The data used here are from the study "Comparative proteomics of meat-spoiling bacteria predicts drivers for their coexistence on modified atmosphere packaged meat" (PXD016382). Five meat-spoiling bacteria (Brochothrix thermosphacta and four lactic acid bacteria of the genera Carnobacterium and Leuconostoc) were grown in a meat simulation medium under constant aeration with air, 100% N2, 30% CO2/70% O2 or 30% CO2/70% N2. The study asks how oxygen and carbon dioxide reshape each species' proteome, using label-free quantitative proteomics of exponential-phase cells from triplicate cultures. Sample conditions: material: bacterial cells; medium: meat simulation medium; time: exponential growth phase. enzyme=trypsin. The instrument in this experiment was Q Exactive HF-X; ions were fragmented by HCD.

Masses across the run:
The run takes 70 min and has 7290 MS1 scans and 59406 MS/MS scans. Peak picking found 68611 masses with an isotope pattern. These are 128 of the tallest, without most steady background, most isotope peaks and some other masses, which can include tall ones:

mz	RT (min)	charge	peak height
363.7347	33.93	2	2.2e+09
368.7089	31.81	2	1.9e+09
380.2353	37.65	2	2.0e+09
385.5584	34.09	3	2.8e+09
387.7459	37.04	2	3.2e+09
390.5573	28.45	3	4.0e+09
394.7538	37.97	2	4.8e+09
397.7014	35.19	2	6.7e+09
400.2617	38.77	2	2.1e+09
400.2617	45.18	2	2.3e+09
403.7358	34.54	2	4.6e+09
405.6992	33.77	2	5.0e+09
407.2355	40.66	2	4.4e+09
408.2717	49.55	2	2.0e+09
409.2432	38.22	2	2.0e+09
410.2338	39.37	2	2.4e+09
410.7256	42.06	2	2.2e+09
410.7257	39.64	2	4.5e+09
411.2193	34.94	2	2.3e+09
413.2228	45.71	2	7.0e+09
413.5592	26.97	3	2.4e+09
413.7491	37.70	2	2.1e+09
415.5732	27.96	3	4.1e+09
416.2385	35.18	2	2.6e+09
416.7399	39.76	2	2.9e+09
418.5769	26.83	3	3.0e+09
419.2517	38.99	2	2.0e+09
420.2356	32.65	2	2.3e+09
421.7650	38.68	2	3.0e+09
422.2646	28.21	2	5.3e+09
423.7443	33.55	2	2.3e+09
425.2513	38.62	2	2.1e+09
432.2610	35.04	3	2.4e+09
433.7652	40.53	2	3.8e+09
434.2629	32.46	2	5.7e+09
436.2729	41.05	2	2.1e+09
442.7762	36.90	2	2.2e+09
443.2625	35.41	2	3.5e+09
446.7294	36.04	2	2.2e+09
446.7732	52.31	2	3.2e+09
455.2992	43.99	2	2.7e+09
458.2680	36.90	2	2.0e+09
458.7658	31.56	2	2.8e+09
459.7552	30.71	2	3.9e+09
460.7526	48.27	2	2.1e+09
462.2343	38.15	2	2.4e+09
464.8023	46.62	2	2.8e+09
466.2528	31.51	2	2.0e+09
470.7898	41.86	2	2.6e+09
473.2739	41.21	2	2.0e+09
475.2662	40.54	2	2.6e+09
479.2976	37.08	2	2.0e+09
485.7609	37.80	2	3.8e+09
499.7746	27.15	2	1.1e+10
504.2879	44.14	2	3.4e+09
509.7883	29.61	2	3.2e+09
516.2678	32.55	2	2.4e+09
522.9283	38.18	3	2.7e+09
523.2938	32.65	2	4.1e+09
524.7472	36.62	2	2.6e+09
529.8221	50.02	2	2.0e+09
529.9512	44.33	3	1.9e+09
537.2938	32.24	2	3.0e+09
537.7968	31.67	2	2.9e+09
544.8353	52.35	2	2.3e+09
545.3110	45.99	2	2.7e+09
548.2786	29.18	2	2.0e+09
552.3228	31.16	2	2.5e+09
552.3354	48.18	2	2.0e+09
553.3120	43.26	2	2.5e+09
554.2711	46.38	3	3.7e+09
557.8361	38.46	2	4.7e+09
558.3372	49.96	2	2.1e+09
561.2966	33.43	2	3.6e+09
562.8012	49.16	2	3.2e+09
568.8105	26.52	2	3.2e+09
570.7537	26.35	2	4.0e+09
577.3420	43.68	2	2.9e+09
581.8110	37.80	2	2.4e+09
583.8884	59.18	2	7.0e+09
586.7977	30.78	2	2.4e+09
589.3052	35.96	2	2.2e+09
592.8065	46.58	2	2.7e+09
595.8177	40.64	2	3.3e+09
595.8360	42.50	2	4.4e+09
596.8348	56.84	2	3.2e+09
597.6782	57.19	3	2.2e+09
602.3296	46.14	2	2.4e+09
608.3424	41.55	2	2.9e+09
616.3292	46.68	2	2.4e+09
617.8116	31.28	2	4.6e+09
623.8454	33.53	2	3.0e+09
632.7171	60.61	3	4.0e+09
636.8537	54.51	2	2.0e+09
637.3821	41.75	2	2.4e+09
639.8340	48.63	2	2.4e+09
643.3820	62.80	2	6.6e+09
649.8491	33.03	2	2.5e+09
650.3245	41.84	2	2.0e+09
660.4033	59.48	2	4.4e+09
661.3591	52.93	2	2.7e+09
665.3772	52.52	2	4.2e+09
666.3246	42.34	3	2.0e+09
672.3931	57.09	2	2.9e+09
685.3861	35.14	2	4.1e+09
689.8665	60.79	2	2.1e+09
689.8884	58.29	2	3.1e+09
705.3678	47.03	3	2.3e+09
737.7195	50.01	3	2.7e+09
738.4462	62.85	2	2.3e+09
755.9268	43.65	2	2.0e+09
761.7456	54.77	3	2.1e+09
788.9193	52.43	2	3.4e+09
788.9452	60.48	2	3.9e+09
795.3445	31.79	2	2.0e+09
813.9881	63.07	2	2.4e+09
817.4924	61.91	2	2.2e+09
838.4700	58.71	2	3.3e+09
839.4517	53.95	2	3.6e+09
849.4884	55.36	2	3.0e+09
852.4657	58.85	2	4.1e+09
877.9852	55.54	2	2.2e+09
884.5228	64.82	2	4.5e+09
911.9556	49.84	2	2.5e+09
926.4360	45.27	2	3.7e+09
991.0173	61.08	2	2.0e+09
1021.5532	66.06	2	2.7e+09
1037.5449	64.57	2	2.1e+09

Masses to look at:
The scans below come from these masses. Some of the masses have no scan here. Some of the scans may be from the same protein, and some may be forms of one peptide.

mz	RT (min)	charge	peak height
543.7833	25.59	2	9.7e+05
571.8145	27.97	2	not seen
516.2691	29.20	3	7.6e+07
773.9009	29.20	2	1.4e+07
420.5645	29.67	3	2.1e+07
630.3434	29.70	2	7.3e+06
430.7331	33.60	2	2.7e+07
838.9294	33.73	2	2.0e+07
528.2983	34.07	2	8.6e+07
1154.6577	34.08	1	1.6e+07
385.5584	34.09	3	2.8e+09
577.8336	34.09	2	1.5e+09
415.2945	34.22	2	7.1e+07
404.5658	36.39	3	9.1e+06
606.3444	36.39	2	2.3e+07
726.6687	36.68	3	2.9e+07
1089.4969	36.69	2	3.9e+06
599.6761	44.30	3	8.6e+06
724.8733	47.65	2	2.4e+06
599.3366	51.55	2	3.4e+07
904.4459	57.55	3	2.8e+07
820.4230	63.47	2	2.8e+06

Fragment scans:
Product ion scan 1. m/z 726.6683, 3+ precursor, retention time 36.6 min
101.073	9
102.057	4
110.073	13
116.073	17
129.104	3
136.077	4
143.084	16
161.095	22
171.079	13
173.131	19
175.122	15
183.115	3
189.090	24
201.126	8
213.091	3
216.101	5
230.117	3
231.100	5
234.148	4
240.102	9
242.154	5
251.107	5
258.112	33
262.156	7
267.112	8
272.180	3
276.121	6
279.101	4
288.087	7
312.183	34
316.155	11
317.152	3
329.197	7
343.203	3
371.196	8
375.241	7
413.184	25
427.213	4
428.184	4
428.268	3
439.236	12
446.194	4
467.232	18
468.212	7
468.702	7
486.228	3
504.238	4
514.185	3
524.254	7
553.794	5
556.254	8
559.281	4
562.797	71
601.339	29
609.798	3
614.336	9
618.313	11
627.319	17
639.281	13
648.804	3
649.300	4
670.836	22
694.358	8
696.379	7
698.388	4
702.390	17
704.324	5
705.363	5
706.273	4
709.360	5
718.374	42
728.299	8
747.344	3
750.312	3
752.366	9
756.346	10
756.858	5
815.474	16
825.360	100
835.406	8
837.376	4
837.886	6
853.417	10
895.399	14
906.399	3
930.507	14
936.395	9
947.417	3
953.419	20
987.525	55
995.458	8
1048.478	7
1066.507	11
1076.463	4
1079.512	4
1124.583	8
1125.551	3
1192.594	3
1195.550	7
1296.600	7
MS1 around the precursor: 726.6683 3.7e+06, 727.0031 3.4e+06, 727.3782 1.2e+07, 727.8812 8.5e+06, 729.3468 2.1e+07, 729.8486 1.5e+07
Peak identities:
y7	825.36
y2	312.18
b3-H2O	258.11
y7^2	413.18
b2	189.09
a2	161.10
y8	953.42
internal SI-CO	173.13
y1	175.12
y15^2	895.40
imm H	110.07
b2-H2O	171.08
internal SID	316.16
y9	1066.51
y13^2	756.35
y8-NH3	936.40
imm Q	101.07
y17^2	995.46
internal SI	201.13
y6	728.30
b4-H2O	371.20
y4	556.25
y11	1296.60
y8-NH3^2	468.70
y10	1195.55
y8-H2O^2	468.21
y14^2	837.89
b3	276.12
internal SQ	216.10
internal YS	251.11
internal IQ	242.15
y12-NH3^2	704.32
internal TE	231.10
imm Y	136.08
imm E	102.06
b5	504.24
internal SQTE	446.19
internal DY	279.10
y3	427.21
b6-H2O	649.30
y13-H2O^2	747.34
internal QT	230.12
internal SQT	317.15
internal PGDED	514.19
b5-H2O	486.23
internal SI-H2O	183.12
internal TE-H2O	213.09
y11^2	648.80
Proposed peptide: STSIDYSQTEIQPGDEDHR
Conf.: firm
Other possibilities: none found

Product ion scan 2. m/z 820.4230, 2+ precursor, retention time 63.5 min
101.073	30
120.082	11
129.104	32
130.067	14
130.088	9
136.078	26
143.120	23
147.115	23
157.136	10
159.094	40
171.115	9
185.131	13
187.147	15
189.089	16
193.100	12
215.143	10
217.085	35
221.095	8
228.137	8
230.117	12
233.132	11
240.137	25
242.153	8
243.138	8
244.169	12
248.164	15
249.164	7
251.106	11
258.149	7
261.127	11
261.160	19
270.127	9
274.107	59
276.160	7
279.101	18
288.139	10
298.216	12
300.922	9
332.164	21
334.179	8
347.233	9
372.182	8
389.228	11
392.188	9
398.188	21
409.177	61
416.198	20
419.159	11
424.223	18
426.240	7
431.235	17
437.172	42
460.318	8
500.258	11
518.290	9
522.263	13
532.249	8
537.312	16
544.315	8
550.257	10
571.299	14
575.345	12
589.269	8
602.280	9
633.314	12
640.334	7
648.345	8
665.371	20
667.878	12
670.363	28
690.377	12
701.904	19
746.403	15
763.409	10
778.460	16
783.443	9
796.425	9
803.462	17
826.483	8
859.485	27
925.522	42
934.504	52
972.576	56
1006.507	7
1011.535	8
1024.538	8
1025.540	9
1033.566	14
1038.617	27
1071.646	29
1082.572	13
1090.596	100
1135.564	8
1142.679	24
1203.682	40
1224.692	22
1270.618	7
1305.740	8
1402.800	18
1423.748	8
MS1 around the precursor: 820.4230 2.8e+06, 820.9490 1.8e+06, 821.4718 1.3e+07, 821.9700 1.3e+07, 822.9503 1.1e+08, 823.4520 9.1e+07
Peak identities:
y10	1090.60
a4	409.18
b3	274.11
y8	934.50
b4	437.17
y11	1203.68
b2	217.09
y1-H2O	129.10
imm Y	136.08
y1	147.12
y7	803.46
a2	189.09
y2	248.16
y9	1033.57
a5	522.26
y6	690.38
y5	575.35
b4-H2O	419.16
b5	550.26
y3	347.23
y1-NH3	130.09
y4	460.32
internal GYI	334.18
b5-H2O	532.25
b6-H2O	589.27
Proposed peptide: SEGYIGVMIDDLVTK
Conf.: good
Other possibilities: none found
Probably mixed in: WTQWIFIQLYNK (2+), giving y2 261.16, b2 288.14, b3 416.20, y3 424.22, y4 537.31, b4 602.28, y5 665.37, y6 778.46, y7 925.52, y8 1038.62, y9 1224.69

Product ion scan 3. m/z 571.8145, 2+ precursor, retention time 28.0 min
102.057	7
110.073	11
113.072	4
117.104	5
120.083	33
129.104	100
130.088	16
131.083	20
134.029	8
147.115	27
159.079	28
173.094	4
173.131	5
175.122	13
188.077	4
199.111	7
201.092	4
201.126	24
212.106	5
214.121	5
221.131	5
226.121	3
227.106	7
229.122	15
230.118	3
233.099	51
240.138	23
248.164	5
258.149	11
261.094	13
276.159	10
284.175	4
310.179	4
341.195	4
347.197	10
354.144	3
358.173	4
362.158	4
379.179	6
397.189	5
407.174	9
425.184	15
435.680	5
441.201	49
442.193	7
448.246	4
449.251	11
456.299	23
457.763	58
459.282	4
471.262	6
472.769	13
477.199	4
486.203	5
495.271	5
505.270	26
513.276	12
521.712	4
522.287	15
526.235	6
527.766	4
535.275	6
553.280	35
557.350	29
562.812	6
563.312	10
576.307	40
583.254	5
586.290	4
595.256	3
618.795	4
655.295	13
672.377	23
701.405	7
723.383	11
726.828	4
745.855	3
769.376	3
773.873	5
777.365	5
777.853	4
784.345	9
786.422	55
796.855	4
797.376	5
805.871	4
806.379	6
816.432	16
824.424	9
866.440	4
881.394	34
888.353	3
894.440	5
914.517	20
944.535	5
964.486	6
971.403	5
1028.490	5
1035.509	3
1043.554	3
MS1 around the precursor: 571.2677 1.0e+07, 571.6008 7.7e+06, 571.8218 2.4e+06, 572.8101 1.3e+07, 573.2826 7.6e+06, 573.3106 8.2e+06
Peak identities:
y8^2	457.76
y7	786.42
y5	557.35
a2	201.13
y4	456.30
y6	672.38
y8	914.52
y9^2	522.29
b2	229.12
y1	175.12
y9-H2O^2	513.28
y8-NH3^2	449.25
parent-NH3^2	563.31
imm E	102.06
parent-H2O^2	562.81
b4	471.26
b5	586.29
y9	1043.55
Proposed peptide: VEKNDTPAIR
Conf.: good
Other possibilities: none found

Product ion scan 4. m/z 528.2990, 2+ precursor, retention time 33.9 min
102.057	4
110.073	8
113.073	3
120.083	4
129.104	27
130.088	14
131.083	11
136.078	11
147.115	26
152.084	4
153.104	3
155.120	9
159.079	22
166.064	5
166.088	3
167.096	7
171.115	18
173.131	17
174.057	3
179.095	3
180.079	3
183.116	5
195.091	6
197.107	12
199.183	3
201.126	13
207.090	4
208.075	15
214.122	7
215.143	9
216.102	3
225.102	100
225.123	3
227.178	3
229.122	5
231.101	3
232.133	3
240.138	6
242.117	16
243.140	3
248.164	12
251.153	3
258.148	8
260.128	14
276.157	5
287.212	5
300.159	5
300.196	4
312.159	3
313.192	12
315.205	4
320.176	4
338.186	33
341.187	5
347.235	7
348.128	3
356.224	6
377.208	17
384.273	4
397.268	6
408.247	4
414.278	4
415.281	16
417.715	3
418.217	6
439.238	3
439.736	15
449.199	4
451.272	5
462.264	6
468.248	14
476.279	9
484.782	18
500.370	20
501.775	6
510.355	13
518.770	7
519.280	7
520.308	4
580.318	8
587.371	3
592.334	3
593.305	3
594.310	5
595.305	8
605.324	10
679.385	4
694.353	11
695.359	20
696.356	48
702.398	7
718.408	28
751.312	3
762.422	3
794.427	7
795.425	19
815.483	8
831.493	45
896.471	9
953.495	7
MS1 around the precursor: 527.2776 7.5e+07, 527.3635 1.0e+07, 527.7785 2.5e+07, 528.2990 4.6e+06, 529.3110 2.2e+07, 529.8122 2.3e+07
Peak identities:
b2	225.10
y7	831.49
b3	338.19
y6	718.41
y1-H2O	129.10
y1	147.12
y8^2	484.78
y3	377.21
y1-NH3	130.09
a2	197.11
y5	605.32
y4	476.28
b5	580.32
y2-H2O	258.15
imm H	110.07
internal LIE	356.22
b4	451.27
y2	276.16
b6	679.39
b2-H2O	207.09
b3-H2O	320.18
imm E	102.06
b7-H2O	762.42
Proposed peptide: SHLIEVTEK
Conf.: firm
Other possibilities: none found

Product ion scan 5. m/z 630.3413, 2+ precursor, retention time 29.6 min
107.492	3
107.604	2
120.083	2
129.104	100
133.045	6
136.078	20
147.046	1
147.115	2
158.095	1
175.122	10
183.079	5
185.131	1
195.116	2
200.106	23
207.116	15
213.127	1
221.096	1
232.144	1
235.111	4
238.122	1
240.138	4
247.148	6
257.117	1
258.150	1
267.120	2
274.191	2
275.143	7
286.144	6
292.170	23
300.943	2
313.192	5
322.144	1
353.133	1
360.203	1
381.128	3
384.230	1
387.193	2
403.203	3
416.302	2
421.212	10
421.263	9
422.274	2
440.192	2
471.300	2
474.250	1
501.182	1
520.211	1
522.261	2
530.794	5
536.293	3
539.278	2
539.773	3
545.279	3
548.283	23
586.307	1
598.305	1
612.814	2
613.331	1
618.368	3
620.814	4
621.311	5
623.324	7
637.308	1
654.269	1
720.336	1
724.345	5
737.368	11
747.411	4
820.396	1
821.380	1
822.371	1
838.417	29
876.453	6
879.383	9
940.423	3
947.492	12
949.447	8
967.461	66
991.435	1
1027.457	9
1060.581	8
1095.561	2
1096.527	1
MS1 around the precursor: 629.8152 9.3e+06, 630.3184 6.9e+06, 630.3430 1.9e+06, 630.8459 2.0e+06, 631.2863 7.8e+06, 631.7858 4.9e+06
Peak identities:
y1-H2O	129.10
b2	200.11
b10-H2O^2	548.28
y8	947.49
y9	1060.58
y7	876.45
y9^2	530.79
b2-NH3	183.08
b3	313.19
y6	747.41
y5	618.37
b10-H2O	1095.56
y1	147.12
y3	416.30
y10-NH3^2	586.31
y8^2	474.25
b4	384.23
Proposed peptide: AQIAEESDRLK
Conf.: firm
Other possibilities: none found
Probably mixed in: YKETNSDFVR (2+), giving y1 175.12, y2 274.19, b2 292.17, b3 421.21, y3 421.26, b4 522.26, y4 536.29, y5 623.32, y6 737.37, y7 838.42, y8 967.46

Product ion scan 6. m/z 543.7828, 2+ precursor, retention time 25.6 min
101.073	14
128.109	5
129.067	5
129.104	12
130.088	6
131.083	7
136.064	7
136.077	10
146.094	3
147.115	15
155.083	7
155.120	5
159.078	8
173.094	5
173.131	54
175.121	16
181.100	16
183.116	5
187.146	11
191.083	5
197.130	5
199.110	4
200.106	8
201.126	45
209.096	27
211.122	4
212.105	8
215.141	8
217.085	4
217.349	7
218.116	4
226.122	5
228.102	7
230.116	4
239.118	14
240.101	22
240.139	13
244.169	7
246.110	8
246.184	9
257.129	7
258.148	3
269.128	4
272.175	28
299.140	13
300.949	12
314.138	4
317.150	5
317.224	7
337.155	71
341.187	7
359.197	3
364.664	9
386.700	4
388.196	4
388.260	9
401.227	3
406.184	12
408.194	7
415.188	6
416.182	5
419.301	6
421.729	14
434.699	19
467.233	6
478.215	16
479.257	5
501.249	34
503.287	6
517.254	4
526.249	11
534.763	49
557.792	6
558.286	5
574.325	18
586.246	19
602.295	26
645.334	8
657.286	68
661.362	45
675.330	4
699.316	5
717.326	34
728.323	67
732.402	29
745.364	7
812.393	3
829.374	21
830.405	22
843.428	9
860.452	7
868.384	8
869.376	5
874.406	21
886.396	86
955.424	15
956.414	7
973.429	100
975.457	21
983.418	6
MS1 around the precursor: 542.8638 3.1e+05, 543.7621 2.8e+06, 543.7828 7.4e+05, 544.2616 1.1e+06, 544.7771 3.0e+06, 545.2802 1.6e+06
Peak identities:
b3-H2O	337.16
parent-H2O^2	534.76
y7	661.36
y8	732.40
b2-H2O	209.10
y6	574.33
y1	147.12
imm Q	101.07
y9-H2O^2	421.73
y1-H2O	129.10
y9-NH3	843.43
y4	388.26
y2	246.18
internal ASA-H2O	212.11
y9	860.45
b4-H2O	408.19
y3	317.22
y5	503.29
y1-NH3	130.09
y10^2	479.26
b7	699.32
a2	199.11
internal ASA	230.12
Proposed peptide: EPQASADAAVK
Conf.: firm
Other possibilities: none found
Probably mixed in: QQIDTPNDR (2+), giving y1 175.12, b2 257.13, y4 501.25, y5 602.30, y6 717.33, y7 830.41

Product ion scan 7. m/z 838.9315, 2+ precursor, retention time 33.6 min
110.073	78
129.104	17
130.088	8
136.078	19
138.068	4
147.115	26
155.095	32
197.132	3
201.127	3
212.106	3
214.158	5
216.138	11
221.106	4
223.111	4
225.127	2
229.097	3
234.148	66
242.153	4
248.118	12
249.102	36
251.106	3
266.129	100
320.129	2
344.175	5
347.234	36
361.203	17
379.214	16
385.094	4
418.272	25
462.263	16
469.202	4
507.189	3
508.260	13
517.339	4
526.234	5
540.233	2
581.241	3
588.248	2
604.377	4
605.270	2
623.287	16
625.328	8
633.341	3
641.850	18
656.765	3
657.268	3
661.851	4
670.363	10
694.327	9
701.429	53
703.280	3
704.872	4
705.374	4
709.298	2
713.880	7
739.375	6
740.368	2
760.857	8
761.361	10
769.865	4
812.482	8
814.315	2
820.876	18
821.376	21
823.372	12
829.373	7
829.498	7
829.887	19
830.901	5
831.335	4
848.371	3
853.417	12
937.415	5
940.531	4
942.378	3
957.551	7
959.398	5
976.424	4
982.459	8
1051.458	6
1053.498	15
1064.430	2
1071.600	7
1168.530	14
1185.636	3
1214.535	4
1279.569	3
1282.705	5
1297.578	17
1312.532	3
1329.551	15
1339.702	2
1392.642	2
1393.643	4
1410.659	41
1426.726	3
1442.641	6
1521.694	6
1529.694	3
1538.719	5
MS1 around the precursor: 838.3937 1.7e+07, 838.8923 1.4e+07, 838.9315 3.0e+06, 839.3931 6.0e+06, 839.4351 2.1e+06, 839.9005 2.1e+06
Peak identities:
y2	234.15
y7	701.43
y3	347.23
y1	147.12
y4	418.27
imm Y	136.08
y12^2	641.85
y1-H2O	129.10
y2-H2O	216.14
y13^2	670.36
y1-NH3	130.09
y9	957.55
y8	829.50
y10	1071.60
y14^2	713.88
b9-NH3	959.40
y12	1282.71
b9	976.42
y13-NH3^2	661.85
y14-H2O^2+i	705.37
y9-NH3	940.53
b8-NH3	831.34
y6	604.38
y14-H2O^2	704.87
a2	223.11
y5	517.34
y12-NH3^2	633.34
b2	251.11
b8	848.37
b7-NH3	703.28
y11	1185.64
b6-H2O	588.25
b3-H2O	320.13
y13	1339.70
Proposed peptide: YSSGPNNQQPSVALSK
Conf.: firm
Other possibilities: none found
Probably mixed in: HQLEDAENNYDLSK (2+), giving b2 266.13, b3 379.21, y4 462.26, b4 508.26, b5 623.29, y5 625.33, b6 694.33, y6 739.38, b7 823.37, y7 853.42, b8 937.42, y8 982.46, b9 1051.46, y9 1053.50, y10 1168.53, y11 1297.58, b11 1329.55, y12 1410.66, b12 1442.64, y13 1538.72

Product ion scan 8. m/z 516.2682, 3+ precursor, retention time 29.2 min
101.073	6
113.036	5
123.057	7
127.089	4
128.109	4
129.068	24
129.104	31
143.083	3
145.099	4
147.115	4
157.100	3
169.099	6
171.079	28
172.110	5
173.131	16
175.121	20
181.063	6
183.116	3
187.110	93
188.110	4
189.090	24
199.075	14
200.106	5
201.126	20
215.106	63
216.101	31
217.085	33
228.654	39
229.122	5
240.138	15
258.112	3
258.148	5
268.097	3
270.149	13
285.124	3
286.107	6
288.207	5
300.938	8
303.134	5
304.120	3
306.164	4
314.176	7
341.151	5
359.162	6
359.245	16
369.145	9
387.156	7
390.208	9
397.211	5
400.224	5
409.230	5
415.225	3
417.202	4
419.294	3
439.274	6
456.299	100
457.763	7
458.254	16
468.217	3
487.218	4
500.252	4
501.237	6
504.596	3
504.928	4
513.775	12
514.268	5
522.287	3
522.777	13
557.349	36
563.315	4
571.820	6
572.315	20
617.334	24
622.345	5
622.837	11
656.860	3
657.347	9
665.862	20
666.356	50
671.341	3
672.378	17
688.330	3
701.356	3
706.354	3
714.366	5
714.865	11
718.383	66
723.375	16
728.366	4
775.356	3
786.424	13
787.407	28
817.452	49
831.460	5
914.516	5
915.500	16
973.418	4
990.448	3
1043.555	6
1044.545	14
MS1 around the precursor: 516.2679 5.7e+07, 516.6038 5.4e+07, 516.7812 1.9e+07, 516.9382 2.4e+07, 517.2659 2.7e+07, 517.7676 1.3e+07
Compared with scan 3, the neutral mass is about 404.17 Da heavier. The peaks in common include that scan's y1, y4, y5 and y6. Shifted by that mass: scan 3's b5 to 990.45 (b9 here).
Peak identities:
y4	456.30
y12^2	666.36
y4^2	228.65
y5	557.35
b2	216.10
y7	787.41
y10^2	572.32
y1	175.12
y6	672.38
y8^2	458.25
y8	915.50
y3	359.25
y13^2	723.38
y9	1044.55
b2-NH3	199.08
y9^2	522.78
internal TPA	270.15
y9-H2O^2	513.78
y13-NH3^2	714.87
y11^2	622.84
y12-H2O^2	657.35
b4-NH3	387.16
internal KN[+0.9840]D	359.16
b3-NH3	286.11
y4-NH3	439.27
y2	288.21
y13-H2O^2	714.37
y9-NH3^2	514.27
b3	303.13
b9-NH3	973.42
b9-NH3^2	487.22
internal STVE	417.20
b9	990.45
b3-H2O	285.12
Proposed peptide: TNSTVEKN[+0.9840]DTPAIR
Conf.: good
Other possibilities: TN[+0.9840]STVEKNDTPAIR [speculative]
Positional isomers that this scan does not fully resolve.

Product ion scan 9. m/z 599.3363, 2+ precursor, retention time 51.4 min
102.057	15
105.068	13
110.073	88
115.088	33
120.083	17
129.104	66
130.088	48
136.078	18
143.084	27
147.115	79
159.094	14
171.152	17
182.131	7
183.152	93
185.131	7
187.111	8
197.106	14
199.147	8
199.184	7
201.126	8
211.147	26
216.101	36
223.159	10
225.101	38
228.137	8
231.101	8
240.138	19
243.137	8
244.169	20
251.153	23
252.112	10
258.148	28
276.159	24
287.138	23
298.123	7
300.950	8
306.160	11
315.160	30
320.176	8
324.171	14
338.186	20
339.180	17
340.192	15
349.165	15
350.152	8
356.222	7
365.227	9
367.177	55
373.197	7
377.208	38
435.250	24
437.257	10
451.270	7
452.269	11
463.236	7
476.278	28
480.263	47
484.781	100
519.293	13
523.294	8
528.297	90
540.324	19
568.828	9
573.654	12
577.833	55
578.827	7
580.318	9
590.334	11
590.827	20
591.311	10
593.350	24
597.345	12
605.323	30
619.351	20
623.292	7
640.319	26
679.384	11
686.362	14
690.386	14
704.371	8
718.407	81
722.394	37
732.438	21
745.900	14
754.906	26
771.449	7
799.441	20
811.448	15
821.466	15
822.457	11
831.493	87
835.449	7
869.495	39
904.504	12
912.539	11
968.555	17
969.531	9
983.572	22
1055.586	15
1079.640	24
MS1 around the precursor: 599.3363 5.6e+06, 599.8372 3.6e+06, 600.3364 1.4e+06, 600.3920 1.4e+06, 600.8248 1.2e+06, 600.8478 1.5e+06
Against scan 4, the neutral mass is about 142.07 Da heavier. Recurring here: that scan's y1, y2, y3, y4, y5, y6, y7 and y8^2. Shifted by that mass: that scan's b2 to 367.18 (b3 here), b3 to 480.26 (b4 here), b4 to 593.35 (b5 here), b5 to 722.39 (b6 here), b6 to 821.47 (b7 here).
Peak identities:
y8^2	484.78
y9^2	528.30
imm H	110.07
y7	831.49
y6	718.41
y1	147.12
y1-H2O	129.10
b3	367.18
y1-NH3	130.09
b4	480.26
y3	377.21
internal SH	225.10
b6	722.39
a1	115.09
y5	605.32
y2-H2O	258.15
y4	476.28
b1	143.08
y2	276.16
b5	593.35
internal HL	251.15
parent-NH3^2	590.83
internal SHL	338.19
a3	339.18
y8	968.56
b7	821.47
b3-H2O	349.17
imm E	102.06
y9	1055.59
internal SH-CO	197.11
y9-H2O^2	519.29
b8-H2O	904.50
a4	452.27
parent-H2O^2	590.33
internal HL-CO	223.16
internal IE	243.14
internal VT	201.13
internal SHL-H2O	320.18
internal TE	231.10
internal SHLI	451.27
internal LIE	356.22
Proposed peptide: [+43.0058]-VSHLIEVTEK
Conf.: good
Other possibilities: none found

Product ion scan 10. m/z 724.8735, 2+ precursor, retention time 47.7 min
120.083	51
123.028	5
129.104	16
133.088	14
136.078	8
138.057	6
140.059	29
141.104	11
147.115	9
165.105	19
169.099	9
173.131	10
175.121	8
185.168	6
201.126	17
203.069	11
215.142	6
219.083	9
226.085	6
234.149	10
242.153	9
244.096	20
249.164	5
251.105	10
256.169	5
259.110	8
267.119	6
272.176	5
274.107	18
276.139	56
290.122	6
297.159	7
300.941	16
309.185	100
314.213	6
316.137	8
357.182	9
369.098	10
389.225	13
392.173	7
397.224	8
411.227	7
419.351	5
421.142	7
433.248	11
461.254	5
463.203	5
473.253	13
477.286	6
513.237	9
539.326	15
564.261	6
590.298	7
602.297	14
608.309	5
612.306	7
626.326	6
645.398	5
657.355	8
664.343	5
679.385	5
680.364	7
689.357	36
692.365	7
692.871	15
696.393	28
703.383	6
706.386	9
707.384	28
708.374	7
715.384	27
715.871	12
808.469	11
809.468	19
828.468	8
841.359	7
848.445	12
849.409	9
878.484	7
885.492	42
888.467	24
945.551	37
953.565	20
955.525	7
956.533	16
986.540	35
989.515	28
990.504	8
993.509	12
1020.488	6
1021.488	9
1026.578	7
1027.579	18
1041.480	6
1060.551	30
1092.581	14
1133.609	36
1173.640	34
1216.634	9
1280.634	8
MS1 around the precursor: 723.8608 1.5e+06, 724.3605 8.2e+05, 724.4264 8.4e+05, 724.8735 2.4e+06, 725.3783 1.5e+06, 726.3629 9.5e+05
Peak identities:
imm F	120.08
y9	885.49
y13^2	689.36
y11	1133.61
y10	986.54
y7	715.38
parent-CH4SO^2	692.87
y6	602.30
y5	473.25
parent-H2O^2	715.87
a2	141.10
b2	169.10
b3	316.14
y13-CH4SO^2	657.36
y8	828.47
y1	175.12
b5	564.26
y2	272.18
b4	463.20
Proposed peptide: APM[+15.9949]FTGIIEGSGPR
Conf.: firm
Other possibilities: none found
Probably mixed in: SDAM[+15.9949]AFYLVNTAK (2+), giving y1 147.12, b2 203.07, b3 274.11, b4 421.14, y4 433.25, y6 645.40, y7 808.47, y9 1026.58

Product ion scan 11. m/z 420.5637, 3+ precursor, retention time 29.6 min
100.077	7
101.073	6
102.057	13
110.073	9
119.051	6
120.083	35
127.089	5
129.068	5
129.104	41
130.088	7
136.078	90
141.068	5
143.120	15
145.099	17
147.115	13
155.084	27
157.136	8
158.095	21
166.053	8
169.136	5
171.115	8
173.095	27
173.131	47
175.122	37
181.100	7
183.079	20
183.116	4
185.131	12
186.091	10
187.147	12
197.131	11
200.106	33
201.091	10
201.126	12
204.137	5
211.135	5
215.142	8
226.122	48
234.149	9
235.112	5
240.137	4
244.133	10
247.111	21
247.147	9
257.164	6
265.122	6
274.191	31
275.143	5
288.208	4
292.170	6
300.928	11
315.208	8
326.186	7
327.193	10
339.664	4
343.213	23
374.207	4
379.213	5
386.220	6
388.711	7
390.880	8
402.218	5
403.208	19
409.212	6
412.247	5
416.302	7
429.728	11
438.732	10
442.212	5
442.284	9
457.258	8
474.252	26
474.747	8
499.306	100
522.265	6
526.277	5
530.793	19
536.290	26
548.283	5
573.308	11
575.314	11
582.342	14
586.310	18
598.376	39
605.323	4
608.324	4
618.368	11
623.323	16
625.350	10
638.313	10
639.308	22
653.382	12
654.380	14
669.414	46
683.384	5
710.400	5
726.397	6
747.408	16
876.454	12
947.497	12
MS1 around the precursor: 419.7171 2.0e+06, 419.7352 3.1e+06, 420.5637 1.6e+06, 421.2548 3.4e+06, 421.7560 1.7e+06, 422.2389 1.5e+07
The same neutral mass as scan 5, at another charge and at about the same time. Recurring here: scan 5's y1, y3, y5, y6, y7, y8, y8^2 and y9^2.
Peak identities:
y1-H2O	129.10
b2	200.11
y8^2	474.25
b2-NH3	183.08
y9^2	530.79
y10-NH3^2	586.31
y6	747.41
imm E	102.06
y1	147.12
y8	947.50
y7	876.45
y7-H2O^2	429.73
y5	618.37
y7^2	438.73
y1-NH3	130.09
y3	416.30
imm Q	101.07
y4-H2O^2	257.16
b10-H2O^2	548.28
y6^2	374.21
Proposed peptide: AQIAEESDRLK
Conf.: firm
Other possibilities: none found

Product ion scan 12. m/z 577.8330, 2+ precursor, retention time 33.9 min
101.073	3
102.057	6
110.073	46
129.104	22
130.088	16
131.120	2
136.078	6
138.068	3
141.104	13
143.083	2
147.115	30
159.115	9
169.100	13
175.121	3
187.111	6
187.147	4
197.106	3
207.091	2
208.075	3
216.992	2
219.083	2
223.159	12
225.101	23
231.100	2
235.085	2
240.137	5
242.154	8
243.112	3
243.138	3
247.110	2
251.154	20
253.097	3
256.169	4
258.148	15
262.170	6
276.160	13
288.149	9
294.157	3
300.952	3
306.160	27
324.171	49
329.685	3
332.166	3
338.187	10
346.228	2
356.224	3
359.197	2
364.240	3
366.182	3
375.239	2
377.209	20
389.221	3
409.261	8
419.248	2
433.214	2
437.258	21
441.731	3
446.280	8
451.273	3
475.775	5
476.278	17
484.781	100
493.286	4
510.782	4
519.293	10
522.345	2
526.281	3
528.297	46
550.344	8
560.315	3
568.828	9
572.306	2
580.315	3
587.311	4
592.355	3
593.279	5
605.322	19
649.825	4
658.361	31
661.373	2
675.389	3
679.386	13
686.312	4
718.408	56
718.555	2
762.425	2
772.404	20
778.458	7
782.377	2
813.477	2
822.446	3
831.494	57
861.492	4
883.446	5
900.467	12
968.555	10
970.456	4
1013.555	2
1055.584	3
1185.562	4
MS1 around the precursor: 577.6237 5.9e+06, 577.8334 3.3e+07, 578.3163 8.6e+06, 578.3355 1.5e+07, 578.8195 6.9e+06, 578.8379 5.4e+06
Compared with scan 9, the neutral mass is about 43.01 Da lighter. Recurring here: scan 9's y4, y5, y6, y7, y8, y8^2, y9 and y9^2. Shifted by that mass: scan 9's b3 to 324.17, b4 to 437.26, b5 to 550.34, b6 to 679.39, b7 to 778.46.
Peak identities:
y8^2	484.78
y7	831.49
y6	718.41
b3	324.17
y9^2	528.30
imm H	110.07
y1	147.12
b3-H2O	306.16
internal SH	225.10
y1-H2O	129.10
b4	437.26
y3	377.21
internal HL	251.15
y5	605.32
y4	476.28
y1-NH3	130.09
y2-H2O	258.15
b2-H2O	169.10
y2	276.16
b6	679.39
internal HL-CO	223.16
internal SHL	338.19
y9-H2O^2	519.29
y8	968.56
a2	159.12
parent-H2O^2	568.83
b5	550.34
a4	409.26
b7	778.46
imm E	102.06
b2	187.11
y8-H2O^2	475.78
internal HLIE	493.29
b8-H2O	861.49
y5-H2O	587.31
internal SHLI	451.27
y9	1055.58
internal LIE	356.22
internal HLI	364.24
internal IE	243.14
y5-H2O^2	294.16
internal SH-CO	197.11
internal SH-H2O	207.09
b4-H2O	419.25
b6-H2O	661.37
y3-H2O	359.20
y7-H2O	813.48
internal TE	231.10
a5	522.35
Proposed peptide: VSHLIEVTEK
Conf.: firm
Other possibilities: none found
Probably mixed in: AAIQNPDASIR (2+), giving b2 143.08, y1 175.12, b3 256.17, y3 375.24, y4 446.28, y6 658.36, y7 772.40, y8 900.47, y9 1013.56

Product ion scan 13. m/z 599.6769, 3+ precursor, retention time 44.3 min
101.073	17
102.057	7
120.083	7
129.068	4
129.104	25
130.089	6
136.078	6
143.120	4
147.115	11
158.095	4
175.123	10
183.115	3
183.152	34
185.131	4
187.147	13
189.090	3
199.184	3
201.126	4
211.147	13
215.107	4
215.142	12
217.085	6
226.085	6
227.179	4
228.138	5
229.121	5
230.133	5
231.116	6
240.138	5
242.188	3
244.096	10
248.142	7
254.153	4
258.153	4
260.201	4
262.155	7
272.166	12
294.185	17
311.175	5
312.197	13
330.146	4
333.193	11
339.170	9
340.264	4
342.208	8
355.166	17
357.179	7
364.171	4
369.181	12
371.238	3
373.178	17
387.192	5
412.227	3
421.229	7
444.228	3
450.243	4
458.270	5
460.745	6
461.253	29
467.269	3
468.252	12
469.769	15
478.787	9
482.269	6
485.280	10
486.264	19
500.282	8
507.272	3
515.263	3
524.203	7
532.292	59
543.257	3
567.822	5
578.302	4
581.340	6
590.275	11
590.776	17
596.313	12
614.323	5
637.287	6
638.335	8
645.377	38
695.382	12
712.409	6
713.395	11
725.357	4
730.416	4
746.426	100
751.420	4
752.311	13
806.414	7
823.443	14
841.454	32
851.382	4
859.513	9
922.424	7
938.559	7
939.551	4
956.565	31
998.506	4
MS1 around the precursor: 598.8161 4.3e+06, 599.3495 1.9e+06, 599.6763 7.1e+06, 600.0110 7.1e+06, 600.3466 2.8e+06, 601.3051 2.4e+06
Peak identities:
y7	746.43
y5	532.29
y6	645.38
internal PL-CO	183.15
b7	841.45
y9	956.57
y4	461.25
internal PLT-H2O	294.19
imm Q	101.07
b7-H2O	823.44
internal PLT	312.20
internal LT-CO	187.15
internal PL	211.15
b5-H2O	596.31
b4-NH3	468.25
b6-H2O	695.38
internal LT	215.14
b6	713.40
y3	333.19
b2	244.10
b4	485.28
y1	175.12
y9^2	478.79
b3-H2O	339.17
y8	859.51
b3	357.18
b7^2	421.23
y9-H2O	938.56
a1	102.06
y2	262.16
y13-NH3^2	712.41
b2-H2O	226.09
b5	614.32
internal EV	229.12
b10-H2O^2	567.82
internal NL	228.14
internal LA	185.13
internal EV-CO	201.13
y1-NH3	158.10
y4-NH3	444.23
internal LK	242.19
b7-H2O^2	412.23
y5-NH3	515.26
b4-H2O	467.27
Proposed peptide: ENLKEVQPLTLAQASR
Conf.: firm
Other possibilities: none found

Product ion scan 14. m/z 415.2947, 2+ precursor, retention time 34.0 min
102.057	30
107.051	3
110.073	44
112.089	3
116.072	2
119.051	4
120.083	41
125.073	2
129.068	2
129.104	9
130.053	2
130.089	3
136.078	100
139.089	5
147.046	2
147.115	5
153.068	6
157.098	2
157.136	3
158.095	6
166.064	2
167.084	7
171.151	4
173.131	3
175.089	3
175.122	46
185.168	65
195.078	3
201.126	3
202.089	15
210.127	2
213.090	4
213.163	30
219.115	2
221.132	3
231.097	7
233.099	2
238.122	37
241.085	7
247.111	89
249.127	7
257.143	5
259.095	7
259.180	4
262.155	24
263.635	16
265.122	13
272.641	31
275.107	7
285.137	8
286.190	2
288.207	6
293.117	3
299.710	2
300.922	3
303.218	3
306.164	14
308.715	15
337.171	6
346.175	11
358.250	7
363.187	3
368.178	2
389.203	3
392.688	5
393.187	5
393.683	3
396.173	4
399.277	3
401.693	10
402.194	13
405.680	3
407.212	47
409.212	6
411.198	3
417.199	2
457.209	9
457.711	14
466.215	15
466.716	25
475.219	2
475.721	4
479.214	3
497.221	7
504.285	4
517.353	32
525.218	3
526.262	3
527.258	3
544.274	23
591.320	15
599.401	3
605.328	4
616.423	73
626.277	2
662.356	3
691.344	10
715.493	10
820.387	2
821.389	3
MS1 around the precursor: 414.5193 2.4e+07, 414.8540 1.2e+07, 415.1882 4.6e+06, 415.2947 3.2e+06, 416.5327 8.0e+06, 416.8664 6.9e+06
Peak identities:
y5	616.42
a2	185.17
y1	175.12
y4	517.35
b2	213.16
y5^2	308.72
y6	715.49
y6^2	358.25
y1-NH3	158.10
y4^2	259.18
y2	303.22
imm R-NH3	112.09
y5-NH3	599.40
y3-NH3	399.28
y2-NH3	286.19
y5-H2O^2	299.71
Proposed peptide: LVVTLKR with an M+1 precursor
Conf.: good
Other possibilities: none found

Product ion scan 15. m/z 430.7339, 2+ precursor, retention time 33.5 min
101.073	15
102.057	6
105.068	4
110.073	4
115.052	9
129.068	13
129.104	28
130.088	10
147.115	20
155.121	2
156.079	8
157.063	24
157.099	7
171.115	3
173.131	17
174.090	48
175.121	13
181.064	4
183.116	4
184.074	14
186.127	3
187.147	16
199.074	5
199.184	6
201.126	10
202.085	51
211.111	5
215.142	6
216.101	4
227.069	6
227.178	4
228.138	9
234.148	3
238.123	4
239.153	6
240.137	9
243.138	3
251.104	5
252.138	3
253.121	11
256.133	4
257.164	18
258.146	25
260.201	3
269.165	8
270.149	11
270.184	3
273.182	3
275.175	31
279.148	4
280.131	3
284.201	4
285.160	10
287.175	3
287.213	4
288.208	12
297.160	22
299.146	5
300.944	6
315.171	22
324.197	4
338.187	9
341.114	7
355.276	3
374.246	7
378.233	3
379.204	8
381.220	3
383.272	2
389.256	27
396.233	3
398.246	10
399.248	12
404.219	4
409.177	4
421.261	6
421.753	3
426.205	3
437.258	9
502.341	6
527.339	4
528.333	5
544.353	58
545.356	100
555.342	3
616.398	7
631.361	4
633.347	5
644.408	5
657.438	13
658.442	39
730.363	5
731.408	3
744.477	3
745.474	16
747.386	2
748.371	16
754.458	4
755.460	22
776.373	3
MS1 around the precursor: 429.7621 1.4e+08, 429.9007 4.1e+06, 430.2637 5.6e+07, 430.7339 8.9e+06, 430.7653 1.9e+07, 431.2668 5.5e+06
Peak identities:
y3	389.26
y1	175.12
y2	288.21
y5	616.40
b3-H2O	341.11
b2-H2O	227.07
a1	102.06
y4	502.34
y6	731.41
Proposed peptide: EDNITLR
Conf.: good
Other possibilities: none found
Probably mixed in: NSIIGVQK (2+), giving y1 147.12, b2 202.09, y2 275.18, b3 315.17, y3 374.25, y5 544.35, y6 657.44, y7 744.48

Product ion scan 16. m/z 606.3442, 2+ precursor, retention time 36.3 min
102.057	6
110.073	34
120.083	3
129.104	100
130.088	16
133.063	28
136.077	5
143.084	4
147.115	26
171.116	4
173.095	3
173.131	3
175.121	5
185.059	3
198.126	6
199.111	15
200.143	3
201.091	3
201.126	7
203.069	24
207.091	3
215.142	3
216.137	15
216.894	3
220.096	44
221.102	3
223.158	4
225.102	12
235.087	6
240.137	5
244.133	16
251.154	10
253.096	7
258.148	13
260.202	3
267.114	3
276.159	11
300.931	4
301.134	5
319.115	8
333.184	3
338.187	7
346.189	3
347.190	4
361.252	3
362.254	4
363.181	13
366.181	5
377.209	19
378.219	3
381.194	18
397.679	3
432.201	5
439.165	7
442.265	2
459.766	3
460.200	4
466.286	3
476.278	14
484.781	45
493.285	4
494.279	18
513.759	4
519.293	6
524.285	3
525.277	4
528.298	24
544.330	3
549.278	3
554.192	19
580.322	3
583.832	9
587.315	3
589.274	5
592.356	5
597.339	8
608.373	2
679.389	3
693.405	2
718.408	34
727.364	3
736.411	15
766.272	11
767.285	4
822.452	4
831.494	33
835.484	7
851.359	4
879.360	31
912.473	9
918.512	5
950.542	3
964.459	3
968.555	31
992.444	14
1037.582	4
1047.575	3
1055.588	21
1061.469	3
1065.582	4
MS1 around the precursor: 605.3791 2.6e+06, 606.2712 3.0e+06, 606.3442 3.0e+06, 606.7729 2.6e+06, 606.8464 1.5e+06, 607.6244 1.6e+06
Relative to scan 12, this peptide measures about 57.02 Da heavier. Shared peaks include scan 12's y3, y4, y6, y7, y8, y8^2, y9 and y9^2. Shifted by that mass: scan 12's b2 to 244.13, b3 to 381.19, b4 to 494.28, b6 to 736.41, b7 to 835.48.
Peak identities:
a1	129.10
y8^2	484.78
imm H	110.07
y6	718.41
y7	831.49
y8	968.56
y1	147.12
y9^2	528.30
y9	1055.59
y3	377.21
b4	494.28
b3	381.19
y1-NH3	130.09
b2	244.13
b6	736.41
a2	216.14
y4	476.28
y2-H2O	258.15
b3-H2O	363.18
internal SH	225.10
y2	276.16
internal HL	251.15
parent-H2O^2	597.34
internal SHL	338.19
b7	835.48
internal VT	201.13
imm E	102.06
y9-H2O^2	519.29
b8-H2O	918.51
internal HLIE	493.29
internal HL-CO	223.16
y9-H2O	1037.58
b9	1065.58
a4	466.29
b9-H2O^2	524.29
y8-H2O	950.54
b8-H2O^2	459.77
y5-H2O	587.32
internal SH-H2O	207.09
internal VT-CO	173.13
Proposed peptide: [+57.0215]-VSHLIEVTEK
Conf.: good
Other possibilities: none found

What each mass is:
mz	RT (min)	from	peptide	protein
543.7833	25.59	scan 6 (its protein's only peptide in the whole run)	EPQASADAAVK	mdxE (rests on one peptide)
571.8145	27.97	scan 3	VEKNDTPAIR	rpmD
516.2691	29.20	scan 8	TNSTVEKN[+0.9840]DTPAIR (site uncertain)	rpmD
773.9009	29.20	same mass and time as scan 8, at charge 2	TNSTVEKN[+0.9840]DTPAIR (site uncertain)	rpmD
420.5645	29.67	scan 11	AQIAEESDRLK	trmF
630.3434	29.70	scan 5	AQIAEESDRLK	trmF
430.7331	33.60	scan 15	EDNITLR	trmF
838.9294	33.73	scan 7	YSSGPNNQQPSVALSK	trmF
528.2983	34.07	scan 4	SHLIEVTEK	rpmD
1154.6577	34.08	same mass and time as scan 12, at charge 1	VSHLIEVTEK	rpmD
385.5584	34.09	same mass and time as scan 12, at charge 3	VSHLIEVTEK	rpmD
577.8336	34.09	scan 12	VSHLIEVTEK	rpmD
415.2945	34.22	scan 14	LVVTLKR with an M+1 precursor	rpmD
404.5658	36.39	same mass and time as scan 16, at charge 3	[+57.0215]-VSHLIEVTEK	rpmD
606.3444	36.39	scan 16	[+57.0215]-VSHLIEVTEK	rpmD
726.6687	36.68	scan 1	STSIDYSQTEIQPGDEDHR	trmF
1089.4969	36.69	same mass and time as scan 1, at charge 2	STSIDYSQTEIQPGDEDHR	trmF
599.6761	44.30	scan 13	ENLKEVQPLTLAQASR	trmF
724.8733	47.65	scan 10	APM[+15.9949]FTGIIEGSGPR	trmF
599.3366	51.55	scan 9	[+43.0058]-VSHLIEVTEK	rpmD
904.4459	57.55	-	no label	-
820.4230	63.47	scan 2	SEGYIGVMIDDLVTK	trmF

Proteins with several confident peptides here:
- Scans 1, 2, 5, 7, 10, 11, 13 and 15: 7 peptides of tRNA uridine 5-carboxymethylaminomethyl modification enzyme MnmG (trmF, A0A1D2KGJ1). These scans cover residues 117-123, 172-187, 209-227, 263-276, 407-421, 472-482 and 588-603 of its 631 residues.
- Scans 3, 4, 8, 9, 12, 14 and 16: 5 peptides of Large ribosomal subunit protein uL30 (rpmD, A0A1D2L5G8). These scans cover residues 5-11, 32-45 and 51-60 of its 60 residues.